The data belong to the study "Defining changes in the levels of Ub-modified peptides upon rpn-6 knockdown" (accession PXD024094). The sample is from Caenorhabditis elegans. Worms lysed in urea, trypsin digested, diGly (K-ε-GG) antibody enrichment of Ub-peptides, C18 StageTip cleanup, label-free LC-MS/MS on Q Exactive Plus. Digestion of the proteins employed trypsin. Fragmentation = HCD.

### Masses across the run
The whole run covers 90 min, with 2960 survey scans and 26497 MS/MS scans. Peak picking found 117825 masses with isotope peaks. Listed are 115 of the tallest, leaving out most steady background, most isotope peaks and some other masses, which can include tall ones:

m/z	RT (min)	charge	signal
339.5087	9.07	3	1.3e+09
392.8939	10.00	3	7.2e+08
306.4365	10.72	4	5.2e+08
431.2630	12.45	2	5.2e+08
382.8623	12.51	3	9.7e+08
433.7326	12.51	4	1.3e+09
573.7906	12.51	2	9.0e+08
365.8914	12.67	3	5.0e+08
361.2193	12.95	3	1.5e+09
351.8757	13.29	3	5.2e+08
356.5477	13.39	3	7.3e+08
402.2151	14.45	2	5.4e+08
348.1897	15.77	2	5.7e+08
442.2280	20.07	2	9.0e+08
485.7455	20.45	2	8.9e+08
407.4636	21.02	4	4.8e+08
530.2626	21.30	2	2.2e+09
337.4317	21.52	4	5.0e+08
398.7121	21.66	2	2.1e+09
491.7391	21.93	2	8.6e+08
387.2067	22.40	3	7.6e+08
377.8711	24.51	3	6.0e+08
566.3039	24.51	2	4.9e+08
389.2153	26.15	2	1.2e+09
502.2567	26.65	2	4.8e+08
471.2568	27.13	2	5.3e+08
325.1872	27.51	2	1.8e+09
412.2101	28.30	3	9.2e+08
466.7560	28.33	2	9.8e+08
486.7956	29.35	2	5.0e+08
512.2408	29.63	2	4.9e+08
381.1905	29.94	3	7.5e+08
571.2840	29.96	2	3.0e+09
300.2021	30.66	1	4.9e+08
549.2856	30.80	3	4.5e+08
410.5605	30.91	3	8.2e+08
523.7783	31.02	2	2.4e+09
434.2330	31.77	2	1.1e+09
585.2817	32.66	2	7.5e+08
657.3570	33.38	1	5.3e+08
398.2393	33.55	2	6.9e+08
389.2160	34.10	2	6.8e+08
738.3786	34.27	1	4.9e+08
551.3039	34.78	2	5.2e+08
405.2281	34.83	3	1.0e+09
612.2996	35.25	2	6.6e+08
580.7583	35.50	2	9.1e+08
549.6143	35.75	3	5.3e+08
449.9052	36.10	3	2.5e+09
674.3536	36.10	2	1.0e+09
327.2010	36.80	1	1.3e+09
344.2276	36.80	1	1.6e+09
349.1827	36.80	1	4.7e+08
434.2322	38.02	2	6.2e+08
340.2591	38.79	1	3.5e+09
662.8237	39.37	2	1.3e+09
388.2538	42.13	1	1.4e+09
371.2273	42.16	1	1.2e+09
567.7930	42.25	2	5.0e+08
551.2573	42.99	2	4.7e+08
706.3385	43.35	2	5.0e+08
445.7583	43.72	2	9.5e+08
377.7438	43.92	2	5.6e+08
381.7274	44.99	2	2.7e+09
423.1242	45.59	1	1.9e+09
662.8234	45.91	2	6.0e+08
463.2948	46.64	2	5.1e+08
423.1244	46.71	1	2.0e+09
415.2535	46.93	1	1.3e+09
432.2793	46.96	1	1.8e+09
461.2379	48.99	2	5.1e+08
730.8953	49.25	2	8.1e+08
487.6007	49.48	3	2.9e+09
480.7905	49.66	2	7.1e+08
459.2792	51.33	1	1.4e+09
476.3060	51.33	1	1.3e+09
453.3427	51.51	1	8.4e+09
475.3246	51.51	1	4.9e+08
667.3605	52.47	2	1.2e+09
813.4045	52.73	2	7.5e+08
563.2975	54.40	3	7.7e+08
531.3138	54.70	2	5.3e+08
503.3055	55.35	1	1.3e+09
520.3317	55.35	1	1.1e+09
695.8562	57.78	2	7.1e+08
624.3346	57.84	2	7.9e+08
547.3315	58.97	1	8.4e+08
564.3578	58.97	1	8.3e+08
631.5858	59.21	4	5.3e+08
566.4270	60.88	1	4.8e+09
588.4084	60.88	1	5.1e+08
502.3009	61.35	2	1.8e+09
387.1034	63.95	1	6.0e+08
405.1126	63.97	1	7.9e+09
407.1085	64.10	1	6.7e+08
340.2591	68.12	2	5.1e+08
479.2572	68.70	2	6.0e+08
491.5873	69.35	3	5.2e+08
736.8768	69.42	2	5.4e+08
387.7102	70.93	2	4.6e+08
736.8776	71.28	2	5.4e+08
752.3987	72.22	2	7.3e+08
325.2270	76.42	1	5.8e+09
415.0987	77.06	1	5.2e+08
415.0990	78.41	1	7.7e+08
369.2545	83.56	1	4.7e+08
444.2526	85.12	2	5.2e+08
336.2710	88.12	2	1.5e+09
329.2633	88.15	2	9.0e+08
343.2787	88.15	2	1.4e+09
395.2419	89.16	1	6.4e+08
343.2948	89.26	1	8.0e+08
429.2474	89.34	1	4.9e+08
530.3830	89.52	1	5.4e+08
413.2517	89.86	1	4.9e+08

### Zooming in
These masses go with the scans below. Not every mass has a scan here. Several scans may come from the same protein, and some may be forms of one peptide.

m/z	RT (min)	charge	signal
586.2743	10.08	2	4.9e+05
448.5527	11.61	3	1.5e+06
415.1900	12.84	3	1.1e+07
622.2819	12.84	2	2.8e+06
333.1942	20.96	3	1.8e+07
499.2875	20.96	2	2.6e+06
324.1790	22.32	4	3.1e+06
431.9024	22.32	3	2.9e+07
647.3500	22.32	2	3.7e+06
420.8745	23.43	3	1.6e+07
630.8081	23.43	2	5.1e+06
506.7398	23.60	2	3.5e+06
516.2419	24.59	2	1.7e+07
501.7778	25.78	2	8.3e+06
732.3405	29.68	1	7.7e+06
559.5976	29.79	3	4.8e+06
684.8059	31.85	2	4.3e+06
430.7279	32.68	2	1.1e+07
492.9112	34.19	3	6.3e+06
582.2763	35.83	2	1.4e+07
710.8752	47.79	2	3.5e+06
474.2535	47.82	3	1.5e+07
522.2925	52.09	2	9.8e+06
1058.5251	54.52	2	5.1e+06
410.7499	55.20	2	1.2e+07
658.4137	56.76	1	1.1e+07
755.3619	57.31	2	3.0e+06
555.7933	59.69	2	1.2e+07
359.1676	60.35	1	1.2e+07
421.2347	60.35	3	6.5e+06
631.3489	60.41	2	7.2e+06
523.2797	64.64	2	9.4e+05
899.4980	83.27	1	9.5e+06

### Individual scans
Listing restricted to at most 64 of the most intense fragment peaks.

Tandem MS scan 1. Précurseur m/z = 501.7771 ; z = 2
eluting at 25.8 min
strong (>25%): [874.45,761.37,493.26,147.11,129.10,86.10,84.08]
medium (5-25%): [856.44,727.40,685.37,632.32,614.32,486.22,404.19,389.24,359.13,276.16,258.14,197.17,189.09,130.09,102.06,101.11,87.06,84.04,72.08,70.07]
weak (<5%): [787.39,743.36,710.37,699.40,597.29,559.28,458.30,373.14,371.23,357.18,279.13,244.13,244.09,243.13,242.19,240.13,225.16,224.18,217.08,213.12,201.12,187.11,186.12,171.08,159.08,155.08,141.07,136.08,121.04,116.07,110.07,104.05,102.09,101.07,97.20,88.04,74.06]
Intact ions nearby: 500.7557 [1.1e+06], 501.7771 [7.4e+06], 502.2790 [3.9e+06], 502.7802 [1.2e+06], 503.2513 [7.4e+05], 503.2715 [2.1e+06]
Peptide candidates:
* KLENELEK (0.98)
Protein: Rootletin-like coiled-coil domain-containing protein (lfi-1, A0A5E4LWV7)
Fragment annotation: 84.04 is immonium E-H2O | 84.08 is immonium K-NH3 | 86.10 is immonium L/I | 87.06 is immonium N | 101.11 is a1+ | 102.06 is immonium E | 129.10 is y1-H2O+ | 130.09 is y1-NH3+ | 147.11 is y1+ | 224.18 is b2-H2O+ | 225.16 is b2-NH3+ | 242.19 is b2+ | 258.14 is y2-H2O+ | 276.16 is y2+ | 357.18 is int. LEN | 371.23 is b3+ | 373.14 is int. ENE | 389.24 is y3+ | 486.22 is int. LENE | 493.26 is prec-NH3++ | 597.29 is b5-NH3+ | 614.32 is b5+ | 632.32 is y5+ | 699.40 is a6+ | 710.37 is b6-NH3+ | 727.40 is b6+ | 743.36 is y6-H2O+ | 761.37 is y6+ | 856.44 is b7+ | 874.45 is y7+

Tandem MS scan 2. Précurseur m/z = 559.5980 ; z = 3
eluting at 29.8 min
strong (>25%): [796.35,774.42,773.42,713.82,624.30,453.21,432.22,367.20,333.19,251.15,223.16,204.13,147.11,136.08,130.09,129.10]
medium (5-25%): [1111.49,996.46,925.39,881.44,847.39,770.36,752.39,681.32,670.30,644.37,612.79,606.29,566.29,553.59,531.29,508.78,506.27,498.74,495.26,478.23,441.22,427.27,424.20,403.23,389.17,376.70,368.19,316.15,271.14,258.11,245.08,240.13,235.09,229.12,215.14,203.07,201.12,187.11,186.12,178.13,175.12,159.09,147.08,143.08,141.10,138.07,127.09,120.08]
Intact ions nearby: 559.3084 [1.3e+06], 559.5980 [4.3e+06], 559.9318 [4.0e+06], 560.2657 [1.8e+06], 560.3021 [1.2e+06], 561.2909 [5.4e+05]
Peptide candidates:
* HLSDLDDEKEQYGK (0.99)
Protein: Rootletin-like coiled-coil domain-containing protein (lfi-1, A0A5E4LWV7)
Fragment annotation: 129.10 is y1-H2O+ | 130.09 is y1-NH3+ | 136.08 is immonium Y | 147.11 is y1+ | 186.12 is y2-H2O+ | 187.11 is y2-NH3+ | 201.12 is int. LS | 203.07 is int. SD | 204.13 is y2+ | 223.16 is a2+ | 229.12 is int. DL | 245.08 is int. DE | 251.15 is b2+ | 258.11 is int. EQ | 316.15 is int. LSD | 367.20 is y3+ | 368.19 is y6-NH3++ | 376.70 is y6++ | 432.22 is y7-H2O++ | 441.22 is y7++ | 453.21 is b4+ | 478.23 is y4-NH3+ | 495.26 is y4+ | 498.74 is y8++ | 553.59 is prec-H2O+++ | 566.29 is b5+ | 606.29 is y5-H2O+ | 612.79 is y10++ | 624.30 is y5+ | 670.30 is y11++ | 681.32 is b6+ | 713.82 is y12++ | 752.39 is y6+ | 770.36 is y13++ | 796.35 is b7+ | 881.44 is y7+ | 925.39 is b8+ | 996.46 is y8+ | 1111.49 is y9+

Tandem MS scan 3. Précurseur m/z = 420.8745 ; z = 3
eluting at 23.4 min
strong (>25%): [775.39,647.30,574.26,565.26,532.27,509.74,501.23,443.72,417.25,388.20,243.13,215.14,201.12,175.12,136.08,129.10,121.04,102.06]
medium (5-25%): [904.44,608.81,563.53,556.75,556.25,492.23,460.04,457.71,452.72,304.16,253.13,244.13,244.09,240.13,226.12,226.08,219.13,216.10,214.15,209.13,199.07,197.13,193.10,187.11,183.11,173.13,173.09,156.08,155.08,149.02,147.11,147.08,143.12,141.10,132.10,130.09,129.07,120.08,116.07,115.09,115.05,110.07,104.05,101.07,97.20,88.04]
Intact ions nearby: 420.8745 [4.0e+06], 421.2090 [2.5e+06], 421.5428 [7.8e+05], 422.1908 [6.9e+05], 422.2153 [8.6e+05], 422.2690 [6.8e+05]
Peptide candidates:
* LENEKDDLER (0.99)
Protein: Rootletin-like coiled-coil domain-containing protein (lfi-1, A0A5E4LWV7)
Fragment annotation: 88.04 is immonium D | 102.06 is immonium E | 175.12 is y1+ | 209.13 is y3++ | 215.14 is a2+ | 216.10 is int. EN-CO | 226.08 is int. EN-H2O | 243.13 is b2+ | 244.09 is int. EN | 244.13 is int. KD | 304.16 is y2+ | 388.20 is y6++ | 417.25 is y3+ | 443.72 is y7-H2O++ | 452.72 is y7++ | 501.23 is y8-NH3++ | 509.74 is y8++ | 532.27 is y4+ | 565.26 is y9-H2O++ | 574.26 is y9++ | 647.30 is y5+ | 775.39 is y6+ | 904.44 is y7+

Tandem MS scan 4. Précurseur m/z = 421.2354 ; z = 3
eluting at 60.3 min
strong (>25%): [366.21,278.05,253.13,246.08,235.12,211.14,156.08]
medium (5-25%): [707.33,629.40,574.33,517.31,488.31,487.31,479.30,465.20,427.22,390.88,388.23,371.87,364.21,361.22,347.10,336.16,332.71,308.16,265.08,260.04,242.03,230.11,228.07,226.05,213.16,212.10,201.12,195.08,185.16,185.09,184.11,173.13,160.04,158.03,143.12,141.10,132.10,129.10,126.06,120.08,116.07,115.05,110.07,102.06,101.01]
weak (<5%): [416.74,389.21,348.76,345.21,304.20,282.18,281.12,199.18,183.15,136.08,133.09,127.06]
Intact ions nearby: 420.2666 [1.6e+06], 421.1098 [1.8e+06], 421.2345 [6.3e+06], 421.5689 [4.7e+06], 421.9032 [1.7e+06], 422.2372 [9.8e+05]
Peptide candidates:
* NPSLEK[GG]LLPH (0.99)
Protein: Large ribosomal subunit protein uL10 (rplp-0, Q93572)
Fragment annotation: 102.06 is immonium E | 110.07 is immonium H | 156.08 is y1+ | 184.11 is a2+ | 195.08 is b2-NH3+ | 212.10 is b2+ | 235.12 is y2-H2O+ | 253.13 is y2+ | 281.12 is b3-H2O+ | 361.22 is y5++ | 366.21 is y3+ | 416.74 is y6-H2O++ | 427.22 is int. PSLE | 479.30 is y4+ | 574.33 is y9++

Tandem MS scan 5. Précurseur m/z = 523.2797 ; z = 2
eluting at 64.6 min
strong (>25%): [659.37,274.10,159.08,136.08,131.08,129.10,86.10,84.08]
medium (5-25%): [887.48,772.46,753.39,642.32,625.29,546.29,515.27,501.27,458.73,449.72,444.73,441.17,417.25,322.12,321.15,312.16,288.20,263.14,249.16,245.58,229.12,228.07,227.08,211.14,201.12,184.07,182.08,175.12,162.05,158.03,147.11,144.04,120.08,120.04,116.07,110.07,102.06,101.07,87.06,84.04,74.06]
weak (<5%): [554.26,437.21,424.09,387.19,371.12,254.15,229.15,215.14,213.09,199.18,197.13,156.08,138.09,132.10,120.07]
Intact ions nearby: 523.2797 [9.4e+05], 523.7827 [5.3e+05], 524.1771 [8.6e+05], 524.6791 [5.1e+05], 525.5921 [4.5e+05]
Peptide candidates:
* SADLLEELR (0.99)
Protein: Rootletin-like coiled-coil domain-containing protein (lfi-1, A0A5E4LWV7)
Fragment annotation: 84.04 is immonium E-H2O | 86.10 is immonium L/I | 102.06 is immonium E | 131.08 is a2+ | 159.08 is b2+ | 175.12 is y1+ | 274.10 is b3+ | 288.20 is y2+ | 387.19 is b4+ | 417.25 is y3+ | 546.29 is y4+ | 659.37 is y5+ | 772.46 is y6+ | 887.48 is y7+

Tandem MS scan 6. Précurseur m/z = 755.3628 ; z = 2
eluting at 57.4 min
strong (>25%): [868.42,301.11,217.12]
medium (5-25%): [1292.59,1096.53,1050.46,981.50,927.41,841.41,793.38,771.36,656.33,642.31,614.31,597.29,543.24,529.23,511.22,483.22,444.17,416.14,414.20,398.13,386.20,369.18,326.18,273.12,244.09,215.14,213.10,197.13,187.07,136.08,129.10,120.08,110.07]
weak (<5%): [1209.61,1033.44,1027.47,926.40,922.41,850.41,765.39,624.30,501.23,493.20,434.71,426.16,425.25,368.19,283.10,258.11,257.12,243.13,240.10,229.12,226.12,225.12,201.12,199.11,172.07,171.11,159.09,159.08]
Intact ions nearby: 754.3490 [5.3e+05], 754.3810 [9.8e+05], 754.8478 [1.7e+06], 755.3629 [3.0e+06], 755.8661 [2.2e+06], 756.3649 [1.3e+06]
Peptide candidates:
* GGGEIDIPSSGDVIHG (0.99)
Protein: Rootletin-like coiled-coil domain-containing protein (lfi-1, A0A5E4LWV7)
Fragment annotation: 110.07 is immonium H | 159.08 is int. GE-CO | 172.07 is b3+ | 187.07 is int. GE | 201.12 is int. ID-CO | 213.10 is y2+ | 215.14 is int. EI-CO | 225.12 is int. EI-H2O | 229.12 is int. ID | 243.13 is int. EI | 244.09 is int. GGE | 273.12 is a4+ | 283.10 is b4-H2O+ | 301.11 is b4+ | 326.18 is y3+ | 386.20 is a5+ | 414.20 is b5+ | 425.25 is y4+ | 434.71 is y9++ | 444.17 is int. PSSGD | 501.23 is a6+ | 511.22 is b6-H2O+ | 529.23 is b6+ | 543.24 is int. PSSGDV | 614.31 is a7+ | 624.30 is b7-H2O+ | 642.31 is b7+ | 771.36 is y8+ | 850.41 is y9-H2O+ | 868.42 is y9+ | 981.50 is y10+ | 1096.53 is y11+ | 1209.61 is y12+

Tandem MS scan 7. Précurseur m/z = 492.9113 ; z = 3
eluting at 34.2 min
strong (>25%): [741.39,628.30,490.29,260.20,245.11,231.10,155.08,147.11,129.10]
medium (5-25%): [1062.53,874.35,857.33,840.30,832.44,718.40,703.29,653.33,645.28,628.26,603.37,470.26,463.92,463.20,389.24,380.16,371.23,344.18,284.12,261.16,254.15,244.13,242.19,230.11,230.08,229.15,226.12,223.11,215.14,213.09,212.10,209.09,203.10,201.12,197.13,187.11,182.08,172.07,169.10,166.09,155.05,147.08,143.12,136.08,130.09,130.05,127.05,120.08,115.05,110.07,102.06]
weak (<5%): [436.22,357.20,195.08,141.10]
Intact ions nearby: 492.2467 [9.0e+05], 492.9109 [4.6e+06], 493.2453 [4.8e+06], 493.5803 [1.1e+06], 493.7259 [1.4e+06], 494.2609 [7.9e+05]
Peptide candidates:
* GNDKTENDITELK (0.99)
Protein: Rootletin-like coiled-coil domain-containing protein (lfi-1, A0A5E4LWV7)
Fragment annotation: 102.06 is immonium E | 129.10 is y1-H2O+ | 130.09 is y1-NH3+ | 147.11 is y1+ | 155.05 is b2-NH3+ | 172.07 is b2+ | 242.19 is y2-H2O+ | 260.20 is y2+ | 344.18 is int. ITE | 371.23 is y3-H2O+ | 389.24 is y3+ | 490.29 is y4+ | 603.37 is y5+ | 628.26 is b6-NH3+ | 645.28 is b6+ | 653.33 is y11++ | 718.40 is y6+ | 832.44 is y7+ | 857.33 is b8-NH3+ | 874.35 is b8+ | 1062.53 is y9+

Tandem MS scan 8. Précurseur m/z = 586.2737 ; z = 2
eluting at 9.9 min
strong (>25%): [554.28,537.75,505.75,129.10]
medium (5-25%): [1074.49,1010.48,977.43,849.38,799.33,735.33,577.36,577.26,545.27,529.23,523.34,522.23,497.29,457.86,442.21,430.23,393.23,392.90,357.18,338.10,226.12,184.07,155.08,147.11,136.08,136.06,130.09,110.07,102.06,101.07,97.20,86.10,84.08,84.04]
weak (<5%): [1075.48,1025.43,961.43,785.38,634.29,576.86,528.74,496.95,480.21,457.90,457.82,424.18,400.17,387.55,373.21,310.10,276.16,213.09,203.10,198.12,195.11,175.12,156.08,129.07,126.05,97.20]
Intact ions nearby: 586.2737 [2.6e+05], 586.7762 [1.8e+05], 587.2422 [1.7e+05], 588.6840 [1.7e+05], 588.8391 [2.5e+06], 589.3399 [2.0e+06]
Peptide candidates:
* PPQNTGM[Oxidation]GPEK (0.99)
Protein: Large ribosomal subunit protein uL10 (rplp-0, Q93572)
Fragment annotation: 84.04 is immonium E-H2O | 84.08 is immonium K-NH3 | 101.07 is immonium Q | 102.06 is immonium E | 129.10 is y1-H2O+ | 130.09 is y1-NH3+ | 147.11 is y1+ | 195.11 is b2+ | 276.16 is y2+ | 373.21 is y3+ | 430.23 is y4+ | 480.21 is y9-H2O++ | 505.75 is y10-CH4SO++ | 528.74 is y10-H2O++ | 529.23 is y10-NH3++ | 537.75 is y10++ | 554.28 is prec-CH4SO++ | 577.26 is y5+ | 634.29 is y6+ | 735.33 is y7+ | 785.38 is y8-CH4SO+ | 799.33 is b8+ | 849.38 is y8+ | 961.43 is b10-CH4SO+ | 977.43 is y9+ | 1025.43 is b10+ | 1074.49 is y10+

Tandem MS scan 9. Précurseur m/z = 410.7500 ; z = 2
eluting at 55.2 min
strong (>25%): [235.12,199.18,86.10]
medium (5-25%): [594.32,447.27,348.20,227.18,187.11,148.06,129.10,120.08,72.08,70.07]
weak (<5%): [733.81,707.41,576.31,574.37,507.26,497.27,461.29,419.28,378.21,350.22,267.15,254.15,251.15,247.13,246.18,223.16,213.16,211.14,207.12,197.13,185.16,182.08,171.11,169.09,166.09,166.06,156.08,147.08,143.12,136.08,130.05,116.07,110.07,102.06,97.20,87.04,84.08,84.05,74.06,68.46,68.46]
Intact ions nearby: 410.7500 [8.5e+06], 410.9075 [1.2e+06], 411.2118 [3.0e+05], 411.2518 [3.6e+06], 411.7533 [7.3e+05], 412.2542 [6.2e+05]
Peptide candidates:
* LLPHIVE (0.99)
Protein: Large ribosomal subunit protein uL10 (rplp-0, Q93572)
Fragment annotation: 70.07 is immonium P | 72.08 is immonium V | 84.05 is immonium E-H2O | 86.10 is immonium L/I | 102.06 is immonium E | 110.07 is immonium H | 130.05 is y1-H2O+ | 148.06 is y1+ | 185.16 is int. IV-CO | 199.18 is a2+ | 207.12 is int. PH-CO | 211.14 is int. LP | 213.16 is int. IV | 223.16 is int. HI-CO | 227.18 is b2+ | 235.12 is int. PH | 247.13 is y2+ | 251.15 is int. HI | 348.20 is int. LPH | 350.22 is int. HIV | 447.27 is int. PHIV | 461.29 is b4+ | 497.27 is y4+ | 574.37 is b5+ | 576.31 is y5-H2O+ | 594.32 is y5+ | 707.41 is y6+

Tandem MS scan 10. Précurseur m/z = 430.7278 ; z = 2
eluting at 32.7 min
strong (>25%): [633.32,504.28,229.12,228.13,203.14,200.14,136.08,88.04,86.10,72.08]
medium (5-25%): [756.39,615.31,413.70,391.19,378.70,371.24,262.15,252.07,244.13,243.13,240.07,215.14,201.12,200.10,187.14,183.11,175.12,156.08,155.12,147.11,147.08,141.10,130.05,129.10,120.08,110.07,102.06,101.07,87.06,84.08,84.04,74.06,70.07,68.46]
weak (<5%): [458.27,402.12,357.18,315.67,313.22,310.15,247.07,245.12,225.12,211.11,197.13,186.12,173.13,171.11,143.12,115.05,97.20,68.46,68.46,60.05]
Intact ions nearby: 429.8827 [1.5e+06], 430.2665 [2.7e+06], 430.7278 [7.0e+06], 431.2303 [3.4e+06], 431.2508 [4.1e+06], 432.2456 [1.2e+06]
Peptide candidates:
* NIELESR (0.95)
Protein: Rootletin-like coiled-coil domain-containing protein (lfi-1, A0A5E4LWV7)
Fragment annotation: 60.05 is immonium S | 84.04 is immonium E-H2O | 86.10 is immonium L/I | 87.06 is a1+ | 102.06 is immonium E | 175.12 is y1+ | 200.14 is a2+ | 211.11 is b2-NH3+ | 215.14 is int. IE-CO | 225.12 is int. IE-H2O | 228.13 is b2+ | 243.13 is int. IE | 244.13 is y4-NH3++ | 245.12 is y2-NH3+ | 262.15 is y2+ | 357.18 is b3+ | 391.19 is y3+ | 504.28 is y4+ | 615.31 is y5-H2O+ | 633.32 is y5+

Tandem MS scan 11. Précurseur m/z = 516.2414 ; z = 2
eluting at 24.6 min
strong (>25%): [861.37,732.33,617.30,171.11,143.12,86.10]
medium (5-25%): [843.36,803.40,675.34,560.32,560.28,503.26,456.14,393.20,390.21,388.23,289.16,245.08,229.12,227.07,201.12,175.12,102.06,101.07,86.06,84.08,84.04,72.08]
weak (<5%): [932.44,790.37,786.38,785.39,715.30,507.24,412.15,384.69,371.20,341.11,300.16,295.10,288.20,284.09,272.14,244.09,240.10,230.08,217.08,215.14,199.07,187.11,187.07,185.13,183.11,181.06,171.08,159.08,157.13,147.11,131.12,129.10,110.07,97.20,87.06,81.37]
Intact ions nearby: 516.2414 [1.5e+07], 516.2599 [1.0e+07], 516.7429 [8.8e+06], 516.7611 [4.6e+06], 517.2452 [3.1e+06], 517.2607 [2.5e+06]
Peptide candidates:
* GLEDGGDVNR (0.99)
Protein: Rootletin-like coiled-coil domain-containing protein (lfi-1, A0A5E4LWV7)
Fragment annotation: 72.08 is immonium V | 84.04 is immonium E-H2O | 86.10 is immonium L/I | 87.06 is immonium N | 102.06 is immonium E | 143.12 is a2+ | 171.11 is b2+ | 175.12 is y1+ | 217.08 is int. ED-CO | 227.07 is int. ED-H2O | 230.08 is int. DGG | 245.08 is int. ED | 272.14 is y2-NH3+ | 289.16 is y2+ | 300.16 is b3+ | 371.20 is y3-NH3+ | 388.23 is y3+ | 503.26 is y4+ | 507.24 is prec-H2O++ | 560.28 is y5+ | 617.30 is y6+ | 715.30 is y7-NH3+ | 732.33 is y7+ | 843.36 is y8-H2O+ | 861.37 is y8+

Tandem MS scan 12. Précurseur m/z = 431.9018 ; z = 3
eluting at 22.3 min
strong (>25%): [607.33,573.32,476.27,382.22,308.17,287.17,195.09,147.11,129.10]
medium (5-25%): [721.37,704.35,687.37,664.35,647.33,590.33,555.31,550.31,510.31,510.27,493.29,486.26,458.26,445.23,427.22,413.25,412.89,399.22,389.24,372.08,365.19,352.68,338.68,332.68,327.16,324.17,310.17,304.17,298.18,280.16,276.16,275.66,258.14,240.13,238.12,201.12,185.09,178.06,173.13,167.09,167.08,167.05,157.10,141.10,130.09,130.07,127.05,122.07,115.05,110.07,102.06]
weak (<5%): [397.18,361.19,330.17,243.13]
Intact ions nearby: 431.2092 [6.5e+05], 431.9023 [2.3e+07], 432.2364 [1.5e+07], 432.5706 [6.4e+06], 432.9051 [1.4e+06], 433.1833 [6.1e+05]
Peptide candidates:
* GHLGK[GG]NPSLEK (0.99)
Protein: Large ribosomal subunit protein uL10 (rplp-0, Q93572)
Fragment annotation: 102.06 is immonium E | 110.07 is immonium H | 129.10 is y1-H2O+ | 130.09 is y1-NH3+ | 147.11 is y1+ | 157.10 is int. PS-CO | 167.08 is int. PS-H2O | 167.09 is a2+ | 173.13 is int. SL-CO | 185.09 is int. PS | 195.09 is b2+ | 201.12 is int. SL | 243.13 is int. LE | 258.14 is y2-H2O+ | 276.16 is y2+ | 280.16 is int. PSL-H2O | 287.17 is y5++ | 298.18 is int. PSL | 304.17 is b5++ | 308.17 is b3+ | 330.17 is int. SLE | 352.68 is b6-NH3++ | 361.19 is b6++ | 365.19 is b4+ | 389.24 is y3+ | 412.89 is y10+++ | 413.25 is int. LGK[GG] | 427.22 is int. PSLE | 458.26 is y4-H2O+ | 476.27 is y4+ | 550.31 is y9++ | 555.31 is y5-H2O+ | 573.32 is y5+ | 607.33 is b5+ | 687.37 is y6+ | 704.35 is b6-NH3+ | 721.37 is b6+

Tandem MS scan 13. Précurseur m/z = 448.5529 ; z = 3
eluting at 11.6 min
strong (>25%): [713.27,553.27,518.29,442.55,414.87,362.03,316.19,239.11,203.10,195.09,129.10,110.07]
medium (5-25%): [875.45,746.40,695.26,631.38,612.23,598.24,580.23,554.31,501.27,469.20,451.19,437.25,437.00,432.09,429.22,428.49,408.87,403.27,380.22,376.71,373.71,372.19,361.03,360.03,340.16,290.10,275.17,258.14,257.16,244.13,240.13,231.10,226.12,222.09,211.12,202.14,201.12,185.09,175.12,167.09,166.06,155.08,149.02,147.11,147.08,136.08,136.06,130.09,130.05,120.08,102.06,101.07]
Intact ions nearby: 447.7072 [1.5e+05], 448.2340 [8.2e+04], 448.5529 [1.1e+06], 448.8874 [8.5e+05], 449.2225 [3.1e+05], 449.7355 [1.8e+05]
Peptide candidates:
* THTEEDLDKQK (0.99)
Protein: Rootletin-like coiled-coil domain-containing protein (lfi-1, A0A5E4LWV7)
Fragment annotation: 101.07 is immonium Q | 102.06 is immonium E | 110.07 is immonium H | 129.10 is y1-H2O+ | 130.09 is y1-NH3+ | 147.11 is y1+ | 202.14 is y3++ | 203.10 is int. TE-CO | 211.12 is a2+ | 231.10 is int. TE | 239.11 is b2+ | 244.13 is int. DK | 257.16 is y2-H2O+ | 258.14 is y2-NH3+ | 275.17 is y2+ | 316.19 is y5++ | 340.16 is b3+ | 372.19 is int. DKQ | 373.71 is y6++ | 403.27 is y3+ | 414.87 is y10+++ | 429.22 is y7-H2O++ | 442.55 is prec-H2O+++ | 451.19 is b4-H2O+ | 469.20 is b4+ | 501.27 is y4-NH3+ | 518.29 is y4+ | 553.27 is y9++ | 580.23 is b5-H2O+ | 598.24 is b5+ | 631.38 is y5+ | 695.26 is b6-H2O+ | 713.27 is b6+ | 746.40 is y6+ | 875.45 is y7+

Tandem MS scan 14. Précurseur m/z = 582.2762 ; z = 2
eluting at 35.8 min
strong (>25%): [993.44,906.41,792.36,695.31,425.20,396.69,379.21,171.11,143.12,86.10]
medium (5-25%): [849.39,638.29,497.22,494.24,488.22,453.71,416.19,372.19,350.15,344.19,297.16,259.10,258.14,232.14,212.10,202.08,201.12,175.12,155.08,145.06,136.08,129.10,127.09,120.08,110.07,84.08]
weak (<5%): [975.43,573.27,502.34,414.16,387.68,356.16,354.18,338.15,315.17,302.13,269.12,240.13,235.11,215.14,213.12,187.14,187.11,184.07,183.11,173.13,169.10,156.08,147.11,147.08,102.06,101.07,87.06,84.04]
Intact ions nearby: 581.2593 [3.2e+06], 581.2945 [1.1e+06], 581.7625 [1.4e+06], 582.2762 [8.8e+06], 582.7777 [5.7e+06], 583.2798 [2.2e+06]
Peptide candidates:
* GISGGPGGSDFGR (0.99)
Protein: Rootletin-like coiled-coil domain-containing protein (lfi-1, A0A5E4LWV7)
Fragment annotation: 86.10 is immonium L/I | 120.08 is immonium F | 127.09 is int. GP-CO | 143.12 is a2+ | 145.06 is int. SG | 155.08 is int. GP | 171.11 is b2+ | 173.13 is int. IS-CO | 175.12 is y1+ | 183.11 is int. IS-H2O | 184.07 is int. SGG-H2O | 201.12 is int. IS | 202.08 is int. SGG | 212.10 is int. GGP | 232.14 is y2+ | 240.13 is b3-H2O+ | 258.14 is b3+ | 269.12 is int. GGPG | 297.16 is b4-H2O+ | 315.17 is b4+ | 344.19 is a5+ | 354.18 is b5-H2O+ | 372.19 is b5+ | 379.21 is y3+ | 387.68 is y8-H2O++ | 396.69 is y8++ | 414.16 is int. PGGSD | 416.19 is y9-H2O++ | 425.20 is y9++ | 453.71 is y10++ | 488.22 is y11-H2O++ | 494.24 is y4+ | 497.22 is y11++ | 573.27 is prec-H2O++ | 638.29 is y6+ | 695.31 is y7+ | 792.36 is y8+ | 849.39 is y9+ | 906.41 is y10+ | 975.43 is y11-H2O+ | 993.44 is y11+

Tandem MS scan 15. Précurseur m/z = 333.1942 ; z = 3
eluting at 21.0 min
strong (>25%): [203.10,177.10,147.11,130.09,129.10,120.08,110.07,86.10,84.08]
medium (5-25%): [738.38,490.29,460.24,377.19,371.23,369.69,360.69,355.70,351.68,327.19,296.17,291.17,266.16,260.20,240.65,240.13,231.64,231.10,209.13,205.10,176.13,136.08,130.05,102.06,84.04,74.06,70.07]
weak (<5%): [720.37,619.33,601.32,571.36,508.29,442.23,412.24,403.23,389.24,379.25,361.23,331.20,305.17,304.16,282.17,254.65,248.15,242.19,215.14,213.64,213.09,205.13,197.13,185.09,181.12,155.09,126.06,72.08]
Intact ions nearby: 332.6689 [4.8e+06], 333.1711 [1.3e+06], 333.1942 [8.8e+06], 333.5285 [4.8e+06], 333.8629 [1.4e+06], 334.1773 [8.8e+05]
Peptide candidates:
* HKLETEIK (0.99)
Protein: Rootletin-like coiled-coil domain-containing protein (lfi-1, A0A5E4LWV7)
Fragment annotation: 74.06 is y1++ | 84.04 is immonium E-H2O | 84.08 is immonium K-NH3 | 86.10 is immonium L/I | 102.06 is immonium E | 110.07 is immonium H | 129.10 is y1-H2O+ | 130.09 is y1-NH3+ | 147.11 is y1+ | 181.12 is b3-H2O++ | 203.10 is int. ET-CO | 213.09 is int. ET-H2O | 231.10 is int. ET | 242.19 is y2-H2O+ | 248.15 is b2-H2O+ | 254.65 is b4++ | 260.20 is y2+ | 266.16 is b2+ | 296.17 is b5-H2O++ | 305.17 is b5++ | 327.19 is prec-H2O+++ | 360.69 is b6-H2O++ | 361.23 is b3-H2O+ | 369.69 is b6++ | 371.23 is y3-H2O+ | 379.25 is b3+ | 389.24 is y3+ | 490.29 is y4+ | 508.29 is b4+ | 601.32 is y5-H2O+ | 619.33 is y5+ | 720.37 is b6-H2O+ | 738.38 is b6+

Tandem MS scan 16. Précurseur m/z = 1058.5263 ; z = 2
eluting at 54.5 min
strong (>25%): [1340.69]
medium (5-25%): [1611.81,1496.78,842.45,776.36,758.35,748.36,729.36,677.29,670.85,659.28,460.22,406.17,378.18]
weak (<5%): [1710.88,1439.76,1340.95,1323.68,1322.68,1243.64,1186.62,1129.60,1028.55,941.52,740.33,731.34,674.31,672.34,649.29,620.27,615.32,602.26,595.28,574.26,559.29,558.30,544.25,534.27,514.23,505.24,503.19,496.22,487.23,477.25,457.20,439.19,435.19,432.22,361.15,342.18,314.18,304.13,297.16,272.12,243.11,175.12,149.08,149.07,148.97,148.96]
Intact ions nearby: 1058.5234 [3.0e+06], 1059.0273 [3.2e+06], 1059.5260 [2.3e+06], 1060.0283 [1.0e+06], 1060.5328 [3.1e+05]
Peptide candidates:
* GGAGYVDGVPGGTSVIGGGPSAQR (0.99)
Protein: Rootletin-like coiled-coil domain-containing protein (lfi-1, A0A5E4LWV7)
Fragment annotation: 175.12 is y1+ | 243.11 is b4+ | 272.12 is int. VDG | 378.18 is a5+ | 406.17 is b5+ | 435.19 is int. GYVD | 477.25 is a6+ | 487.23 is b6-H2O+ | 505.24 is b6+ | 558.30 is y5+ | 602.26 is b7-H2O+ | 615.32 is y6+ | 620.27 is b7+ | 649.29 is a8+ | 659.28 is b8-H2O+ | 670.85 is y15++ | 672.34 is y7+ | 677.29 is b8+ | 729.36 is y8+ | 748.36 is a9+ | 758.35 is b9-H2O+ | 776.36 is b9+ | 842.45 is y9+ | 941.52 is y10+ | 1028.55 is y11+ | 1129.60 is y12+ | 1186.62 is y13+ | 1243.64 is y14+ | 1322.68 is y15-H2O+ | 1323.68 is y15-NH3+ | 1340.69 is y15+ | 1439.76 is y16+ | 1496.78 is y17+ | 1611.81 is y18+ | 1710.88 is y19+

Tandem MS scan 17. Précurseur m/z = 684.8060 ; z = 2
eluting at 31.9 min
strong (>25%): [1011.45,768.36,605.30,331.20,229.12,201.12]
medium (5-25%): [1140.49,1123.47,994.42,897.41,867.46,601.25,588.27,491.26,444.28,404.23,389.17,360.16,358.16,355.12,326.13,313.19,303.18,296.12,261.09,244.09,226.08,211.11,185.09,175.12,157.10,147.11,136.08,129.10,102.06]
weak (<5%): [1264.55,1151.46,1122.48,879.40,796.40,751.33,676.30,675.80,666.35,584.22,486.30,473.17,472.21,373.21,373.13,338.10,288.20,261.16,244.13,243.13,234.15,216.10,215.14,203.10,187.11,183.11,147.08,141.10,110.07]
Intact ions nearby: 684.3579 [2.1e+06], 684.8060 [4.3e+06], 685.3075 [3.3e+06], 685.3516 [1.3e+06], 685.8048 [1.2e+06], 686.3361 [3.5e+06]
Peptide candidates:
* DLENEYNSTQR (0.99)
Protein: Rootletin-like coiled-coil domain-containing protein (lfi-1, A0A5E4LWV7)
Fragment annotation: 102.06 is immonium E | 136.08 is immonium Y | 175.12 is y1+ | 201.12 is a2+ | 211.11 is b2-H2O+ | 215.14 is int. LE-CO | 216.10 is int. EN-CO | 226.08 is int. EN-H2O | 229.12 is b2+ | 243.13 is int. LE | 244.09 is int. EN | 303.18 is y2+ | 355.12 is int. ENE-H2O | 358.16 is b3+ | 373.13 is int. ENE | 404.23 is y3+ | 472.21 is b4+ | 491.26 is y4+ | 584.22 is b5-NH3+ | 588.27 is y5-NH3+ | 601.25 is b5+ | 605.30 is y5+ | 675.80 is prec-H2O++ | 676.30 is prec-NH3++ | 751.33 is y6-NH3+ | 768.36 is y6+ | 879.40 is y7-H2O+ | 897.41 is y7+ | 994.42 is y8-NH3+ | 1011.45 is y8+ | 1122.48 is y9-H2O+ | 1123.47 is y9-NH3+ | 1140.49 is y9+

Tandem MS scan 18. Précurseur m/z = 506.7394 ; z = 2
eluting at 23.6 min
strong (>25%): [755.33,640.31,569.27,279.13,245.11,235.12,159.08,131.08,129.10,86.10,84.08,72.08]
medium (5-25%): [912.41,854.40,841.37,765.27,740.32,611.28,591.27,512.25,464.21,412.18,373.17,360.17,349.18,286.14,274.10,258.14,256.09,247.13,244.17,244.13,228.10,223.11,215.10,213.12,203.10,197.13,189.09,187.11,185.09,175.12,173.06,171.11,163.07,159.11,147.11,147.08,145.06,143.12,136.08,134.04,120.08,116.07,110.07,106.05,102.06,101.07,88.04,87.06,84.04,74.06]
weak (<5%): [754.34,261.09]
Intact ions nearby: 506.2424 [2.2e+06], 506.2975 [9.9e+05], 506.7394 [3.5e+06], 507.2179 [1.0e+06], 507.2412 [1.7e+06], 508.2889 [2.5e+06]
Peptide candidates:
* SAVDAGSSYR (0.99)
Protein: Rootletin-like coiled-coil domain-containing protein (lfi-1, A0A5E4LWV7)
Fragment annotation: 72.08 is immonium V | 88.04 is immonium D | 131.08 is a2+ | 136.08 is immonium Y | 159.08 is b2+ | 175.12 is y1+ | 258.14 is b3+ | 286.14 is int. AVD | 373.17 is b4+ | 512.25 is y4+ | 569.27 is y5+ | 640.31 is y6+ | 755.33 is y7+ | 854.40 is y8+

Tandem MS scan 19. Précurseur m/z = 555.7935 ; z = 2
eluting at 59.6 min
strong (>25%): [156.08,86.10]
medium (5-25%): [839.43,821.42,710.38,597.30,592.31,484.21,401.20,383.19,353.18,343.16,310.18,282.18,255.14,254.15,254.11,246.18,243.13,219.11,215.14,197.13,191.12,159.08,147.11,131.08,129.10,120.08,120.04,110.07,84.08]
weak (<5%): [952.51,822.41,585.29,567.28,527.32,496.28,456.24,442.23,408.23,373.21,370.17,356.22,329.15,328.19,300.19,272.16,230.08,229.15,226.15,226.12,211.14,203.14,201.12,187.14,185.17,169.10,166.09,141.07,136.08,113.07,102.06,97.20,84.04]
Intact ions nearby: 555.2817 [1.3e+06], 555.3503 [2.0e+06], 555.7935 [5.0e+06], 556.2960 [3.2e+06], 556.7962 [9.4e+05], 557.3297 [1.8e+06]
Peptide candidates:
* GTIEILNDVH (0.99)
Protein: Large ribosomal subunit protein uL10 (rplp-0, Q93572)
Fragment annotation: 84.04 is immonium E-H2O | 86.10 is immonium L/I | 102.06 is immonium E | 110.07 is immonium H | 131.08 is a2+ | 141.07 is b2-H2O+ | 156.08 is y1+ | 159.08 is b2+ | 187.14 is int. TI-CO | 197.13 is int. TI-H2O | 215.14 is int. TI | 230.08 is int. ND | 243.13 is int. IE | 254.15 is b3-H2O+ | 255.14 is y2+ | 272.16 is b3+ | 329.15 is int. NDV | 343.16 is int. LND | 356.22 is int. IEI | 370.17 is y3+ | 373.21 is a4+ | 383.19 is b4-H2O+ | 401.20 is b4+ | 442.23 is int. LNDV | 456.24 is int. ILND | 484.21 is y4+ | 496.28 is b5-H2O+ | 597.30 is y5+ | 710.38 is y6+ | 821.42 is y7-H2O+ | 839.43 is y7+ | 952.51 is y8+

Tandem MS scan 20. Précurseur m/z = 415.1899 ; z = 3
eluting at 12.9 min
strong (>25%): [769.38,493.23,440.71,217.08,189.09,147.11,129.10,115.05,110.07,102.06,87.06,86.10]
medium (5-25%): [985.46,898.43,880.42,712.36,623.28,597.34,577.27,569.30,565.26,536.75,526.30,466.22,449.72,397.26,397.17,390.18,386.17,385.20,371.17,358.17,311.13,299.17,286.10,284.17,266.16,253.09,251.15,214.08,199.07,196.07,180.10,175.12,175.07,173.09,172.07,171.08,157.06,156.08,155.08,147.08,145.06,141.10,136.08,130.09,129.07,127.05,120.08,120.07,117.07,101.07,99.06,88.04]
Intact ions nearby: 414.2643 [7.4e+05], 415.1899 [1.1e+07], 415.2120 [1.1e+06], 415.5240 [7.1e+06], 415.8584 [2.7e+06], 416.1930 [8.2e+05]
Peptide candidates:
* GGGSSEGDAELHK (0.99)
Protein: Rootletin-like coiled-coil domain-containing protein (lfi-1, A0A5E4LWV7)
Fragment annotation: 86.10 is immonium L/I | 87.06 is a2+ | 88.04 is immonium D | 102.06 is immonium E | 110.07 is immonium H | 115.05 is b2+ | 117.07 is int. GS-CO | 127.05 is int. GS-H2O | 129.10 is y1-H2O+ | 130.09 is y1-NH3+ | 145.06 is int. GS | 147.08 is int. SS-CO | 147.11 is y1+ | 157.06 is int. SS-H2O | 172.07 is b3+ | 175.07 is int. SS | 189.09 is int. SE-CO | 199.07 is int. SE-H2O | 217.08 is int. SE | 251.15 is int. LH | 266.16 is y2-H2O+ | 284.17 is y2+ | 299.17 is y5++ | 358.17 is y10+++ | 385.20 is y7++ | 397.26 is y3+ | 440.71 is y8-H2O++ | 449.72 is y8++ | 493.23 is y9++ | 526.30 is y4+ | 536.75 is y10++ | 565.26 is y11++ | 597.34 is y5+ | 712.36 is y6+ | 769.38 is y7+ | 880.42 is y8-H2O+ | 898.43 is y8+ | 985.46 is y9+

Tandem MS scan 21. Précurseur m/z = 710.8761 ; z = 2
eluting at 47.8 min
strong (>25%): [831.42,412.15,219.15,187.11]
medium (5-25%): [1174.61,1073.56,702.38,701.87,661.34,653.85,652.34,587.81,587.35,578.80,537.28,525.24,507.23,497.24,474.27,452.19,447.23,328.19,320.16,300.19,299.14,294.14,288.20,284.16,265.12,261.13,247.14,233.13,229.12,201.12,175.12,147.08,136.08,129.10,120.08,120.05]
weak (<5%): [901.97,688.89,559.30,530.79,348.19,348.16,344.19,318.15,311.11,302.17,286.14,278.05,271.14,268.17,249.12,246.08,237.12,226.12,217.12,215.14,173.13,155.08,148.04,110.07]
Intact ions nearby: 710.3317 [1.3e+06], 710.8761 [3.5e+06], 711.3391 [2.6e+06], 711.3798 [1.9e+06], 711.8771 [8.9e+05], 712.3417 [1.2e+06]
Peptide candidates:
* VFTK[GG]EDLGEIR (0.99)
Protein: Large ribosomal subunit protein uL10 (rplp-0, Q93572)
Fragment annotation: 120.08 is immonium F | 175.12 is y1+ | 219.15 is a2+ | 247.14 is b2+ | 286.14 is int. DLG | 288.20 is y2+ | 348.19 is b3+ | 474.27 is y4+ | 537.28 is y8++ | 578.80 is y9-H2O++ | 587.35 is y5+ | 587.81 is y9++ | 652.34 is y10-H2O++ | 661.34 is y10++ | 701.87 is prec-H2O++ | 702.38 is y6+ | 831.42 is y7+ | 1073.56 is y8+ | 1174.61 is y9+

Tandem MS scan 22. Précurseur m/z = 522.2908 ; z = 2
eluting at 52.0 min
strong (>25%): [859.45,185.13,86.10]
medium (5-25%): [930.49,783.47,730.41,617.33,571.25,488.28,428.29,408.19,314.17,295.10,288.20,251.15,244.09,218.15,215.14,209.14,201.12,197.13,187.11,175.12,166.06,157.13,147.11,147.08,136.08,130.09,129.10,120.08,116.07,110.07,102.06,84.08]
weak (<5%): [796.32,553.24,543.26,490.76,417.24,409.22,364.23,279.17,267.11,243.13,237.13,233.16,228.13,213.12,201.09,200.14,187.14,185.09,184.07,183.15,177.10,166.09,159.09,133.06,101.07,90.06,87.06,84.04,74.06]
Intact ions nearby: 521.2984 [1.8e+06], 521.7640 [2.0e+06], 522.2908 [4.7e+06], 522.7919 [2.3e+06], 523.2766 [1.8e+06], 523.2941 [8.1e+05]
Peptide candidates:
* IAELEAELR (0.99)
Protein: Rootletin-like coiled-coil domain-containing protein (lfi-1, A0A5E4LWV7)
Fragment annotation: 84.04 is immonium E-H2O | 86.10 is immonium L/I | 102.06 is immonium E | 157.13 is a2+ | 175.12 is y1+ | 185.13 is b2+ | 201.09 is int. AE | 215.14 is int. EL-CO | 243.13 is int. EL | 288.20 is y2+ | 314.17 is b3+ | 417.24 is y3+ | 488.28 is y4+ | 617.33 is y5+ | 730.41 is y6+ | 859.45 is y7+ | 930.49 is y8+

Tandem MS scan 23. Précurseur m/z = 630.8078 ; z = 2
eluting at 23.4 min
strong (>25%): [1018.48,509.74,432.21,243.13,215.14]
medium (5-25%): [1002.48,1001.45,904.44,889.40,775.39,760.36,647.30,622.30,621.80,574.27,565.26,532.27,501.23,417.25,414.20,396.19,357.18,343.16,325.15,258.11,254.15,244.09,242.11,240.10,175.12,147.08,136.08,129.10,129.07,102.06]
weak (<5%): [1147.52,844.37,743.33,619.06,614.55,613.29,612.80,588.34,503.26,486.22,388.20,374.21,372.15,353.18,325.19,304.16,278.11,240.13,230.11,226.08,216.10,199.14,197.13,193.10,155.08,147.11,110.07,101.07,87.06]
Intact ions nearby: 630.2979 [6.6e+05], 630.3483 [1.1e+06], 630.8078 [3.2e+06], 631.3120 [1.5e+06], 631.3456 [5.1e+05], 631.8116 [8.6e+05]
Same neutral mass as scan 3, in a different charge state and at about the same time. Shared peaks include scan 3's y3+, y4+, y5+, y6+, y6++, y7+, y8++ and y9++.
Peptide candidates:
* LENEKDDLER (0.99)
Protein: Rootletin-like coiled-coil domain-containing protein (lfi-1, A0A5E4LWV7)
Fragment annotation: 87.06 is immonium N | 102.06 is immonium E | 175.12 is y1+ | 215.14 is a2+ | 216.10 is int. EN-CO | 226.08 is int. EN-H2O | 243.13 is b2+ | 244.09 is int. EN | 304.16 is y2+ | 357.18 is b3+ | 388.20 is y6++ | 417.25 is y3+ | 486.22 is b4+ | 501.23 is y8-NH3++ | 509.74 is y8++ | 532.27 is y4+ | 565.26 is y9-H2O++ | 574.27 is y9++ | 621.80 is prec-H2O++ | 622.30 is prec-NH3++ | 647.30 is y5+ | 775.39 is y6+ | 844.37 is b7+ | 904.44 is y7+ | 1001.45 is y8-NH3+ | 1018.48 is y8+ | 1147.52 is y9+

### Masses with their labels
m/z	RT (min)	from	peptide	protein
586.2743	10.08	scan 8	PPQNTGM[Oxidation]GPEK	rplp-0
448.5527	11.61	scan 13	THTEEDLDKQK	lfi-1
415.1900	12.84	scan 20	GGGSSEGDAELHK	lfi-1
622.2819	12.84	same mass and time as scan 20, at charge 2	GGGSSEGDAELHK	lfi-1
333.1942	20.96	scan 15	HKLETEIK	lfi-1
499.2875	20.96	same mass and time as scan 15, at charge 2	HKLETEIK	lfi-1
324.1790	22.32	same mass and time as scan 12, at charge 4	GHLGK[GG]NPSLEK	rplp-0
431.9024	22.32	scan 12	GHLGK[GG]NPSLEK	rplp-0
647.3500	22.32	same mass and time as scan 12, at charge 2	GHLGK[GG]NPSLEK	rplp-0
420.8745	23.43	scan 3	LENEKDDLER	lfi-1
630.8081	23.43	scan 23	LENEKDDLER	lfi-1
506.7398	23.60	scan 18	SAVDAGSSYR	lfi-1
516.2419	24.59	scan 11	GLEDGGDVNR	lfi-1
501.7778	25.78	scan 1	KLENELEK	lfi-1
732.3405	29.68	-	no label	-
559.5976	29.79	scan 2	HLSDLDDEKEQYGK	lfi-1
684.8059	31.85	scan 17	DLENEYNSTQR	lfi-1
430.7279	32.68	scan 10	NIELESR	lfi-1
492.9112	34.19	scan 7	GNDKTENDITELK	lfi-1
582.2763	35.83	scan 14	GISGGPGGSDFGR	lfi-1
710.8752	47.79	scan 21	VFTK[GG]EDLGEIR	rplp-0
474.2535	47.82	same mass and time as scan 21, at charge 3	VFTK[GG]EDLGEIR	rplp-0
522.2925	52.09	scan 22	IAELEAELR	lfi-1
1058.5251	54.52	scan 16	GGAGYVDGVPGGTSVIGGGPSAQR	lfi-1
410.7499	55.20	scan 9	LLPHIVE	rplp-0
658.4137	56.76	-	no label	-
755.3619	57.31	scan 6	GGGEIDIPSSGDVIHG	lfi-1
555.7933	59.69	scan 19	GTIEILNDVH	rplp-0
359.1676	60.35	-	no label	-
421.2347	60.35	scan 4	NPSLEK[GG]LLPH	rplp-0
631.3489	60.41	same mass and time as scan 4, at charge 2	NPSLEK[GG]LLPH	rplp-0
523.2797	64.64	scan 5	SADLLEELR	lfi-1
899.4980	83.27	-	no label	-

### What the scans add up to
- Scans 1, 2, 3, 5, 6, 7, 10, 11, 13, 14, 15, 16, 17, 18, 20, 22 and 23: 16 peptides of Rootletin-like coiled-coil domain-containing protein (lfi-1, A0A5E4LWV7). These scans cover residues 419-429, 460-469, 496-504, 508-520, 533-539, 547-555, 772-782, 866-873, 975-982, 1097-1112, 1171-1180, 1195-1207, 1228-1241, 1627-1650, 1665-1677 and 2307-2316 of its 2401 residues.
- Scans 4, 8, 9, 12, 19 and 21: 6 peptides of Large ribosomal subunit protein uL10 (rplp-0, Q93572). These scans cover residues 67-84, 89-99, 124-134 and 150-159 of its 312 residues.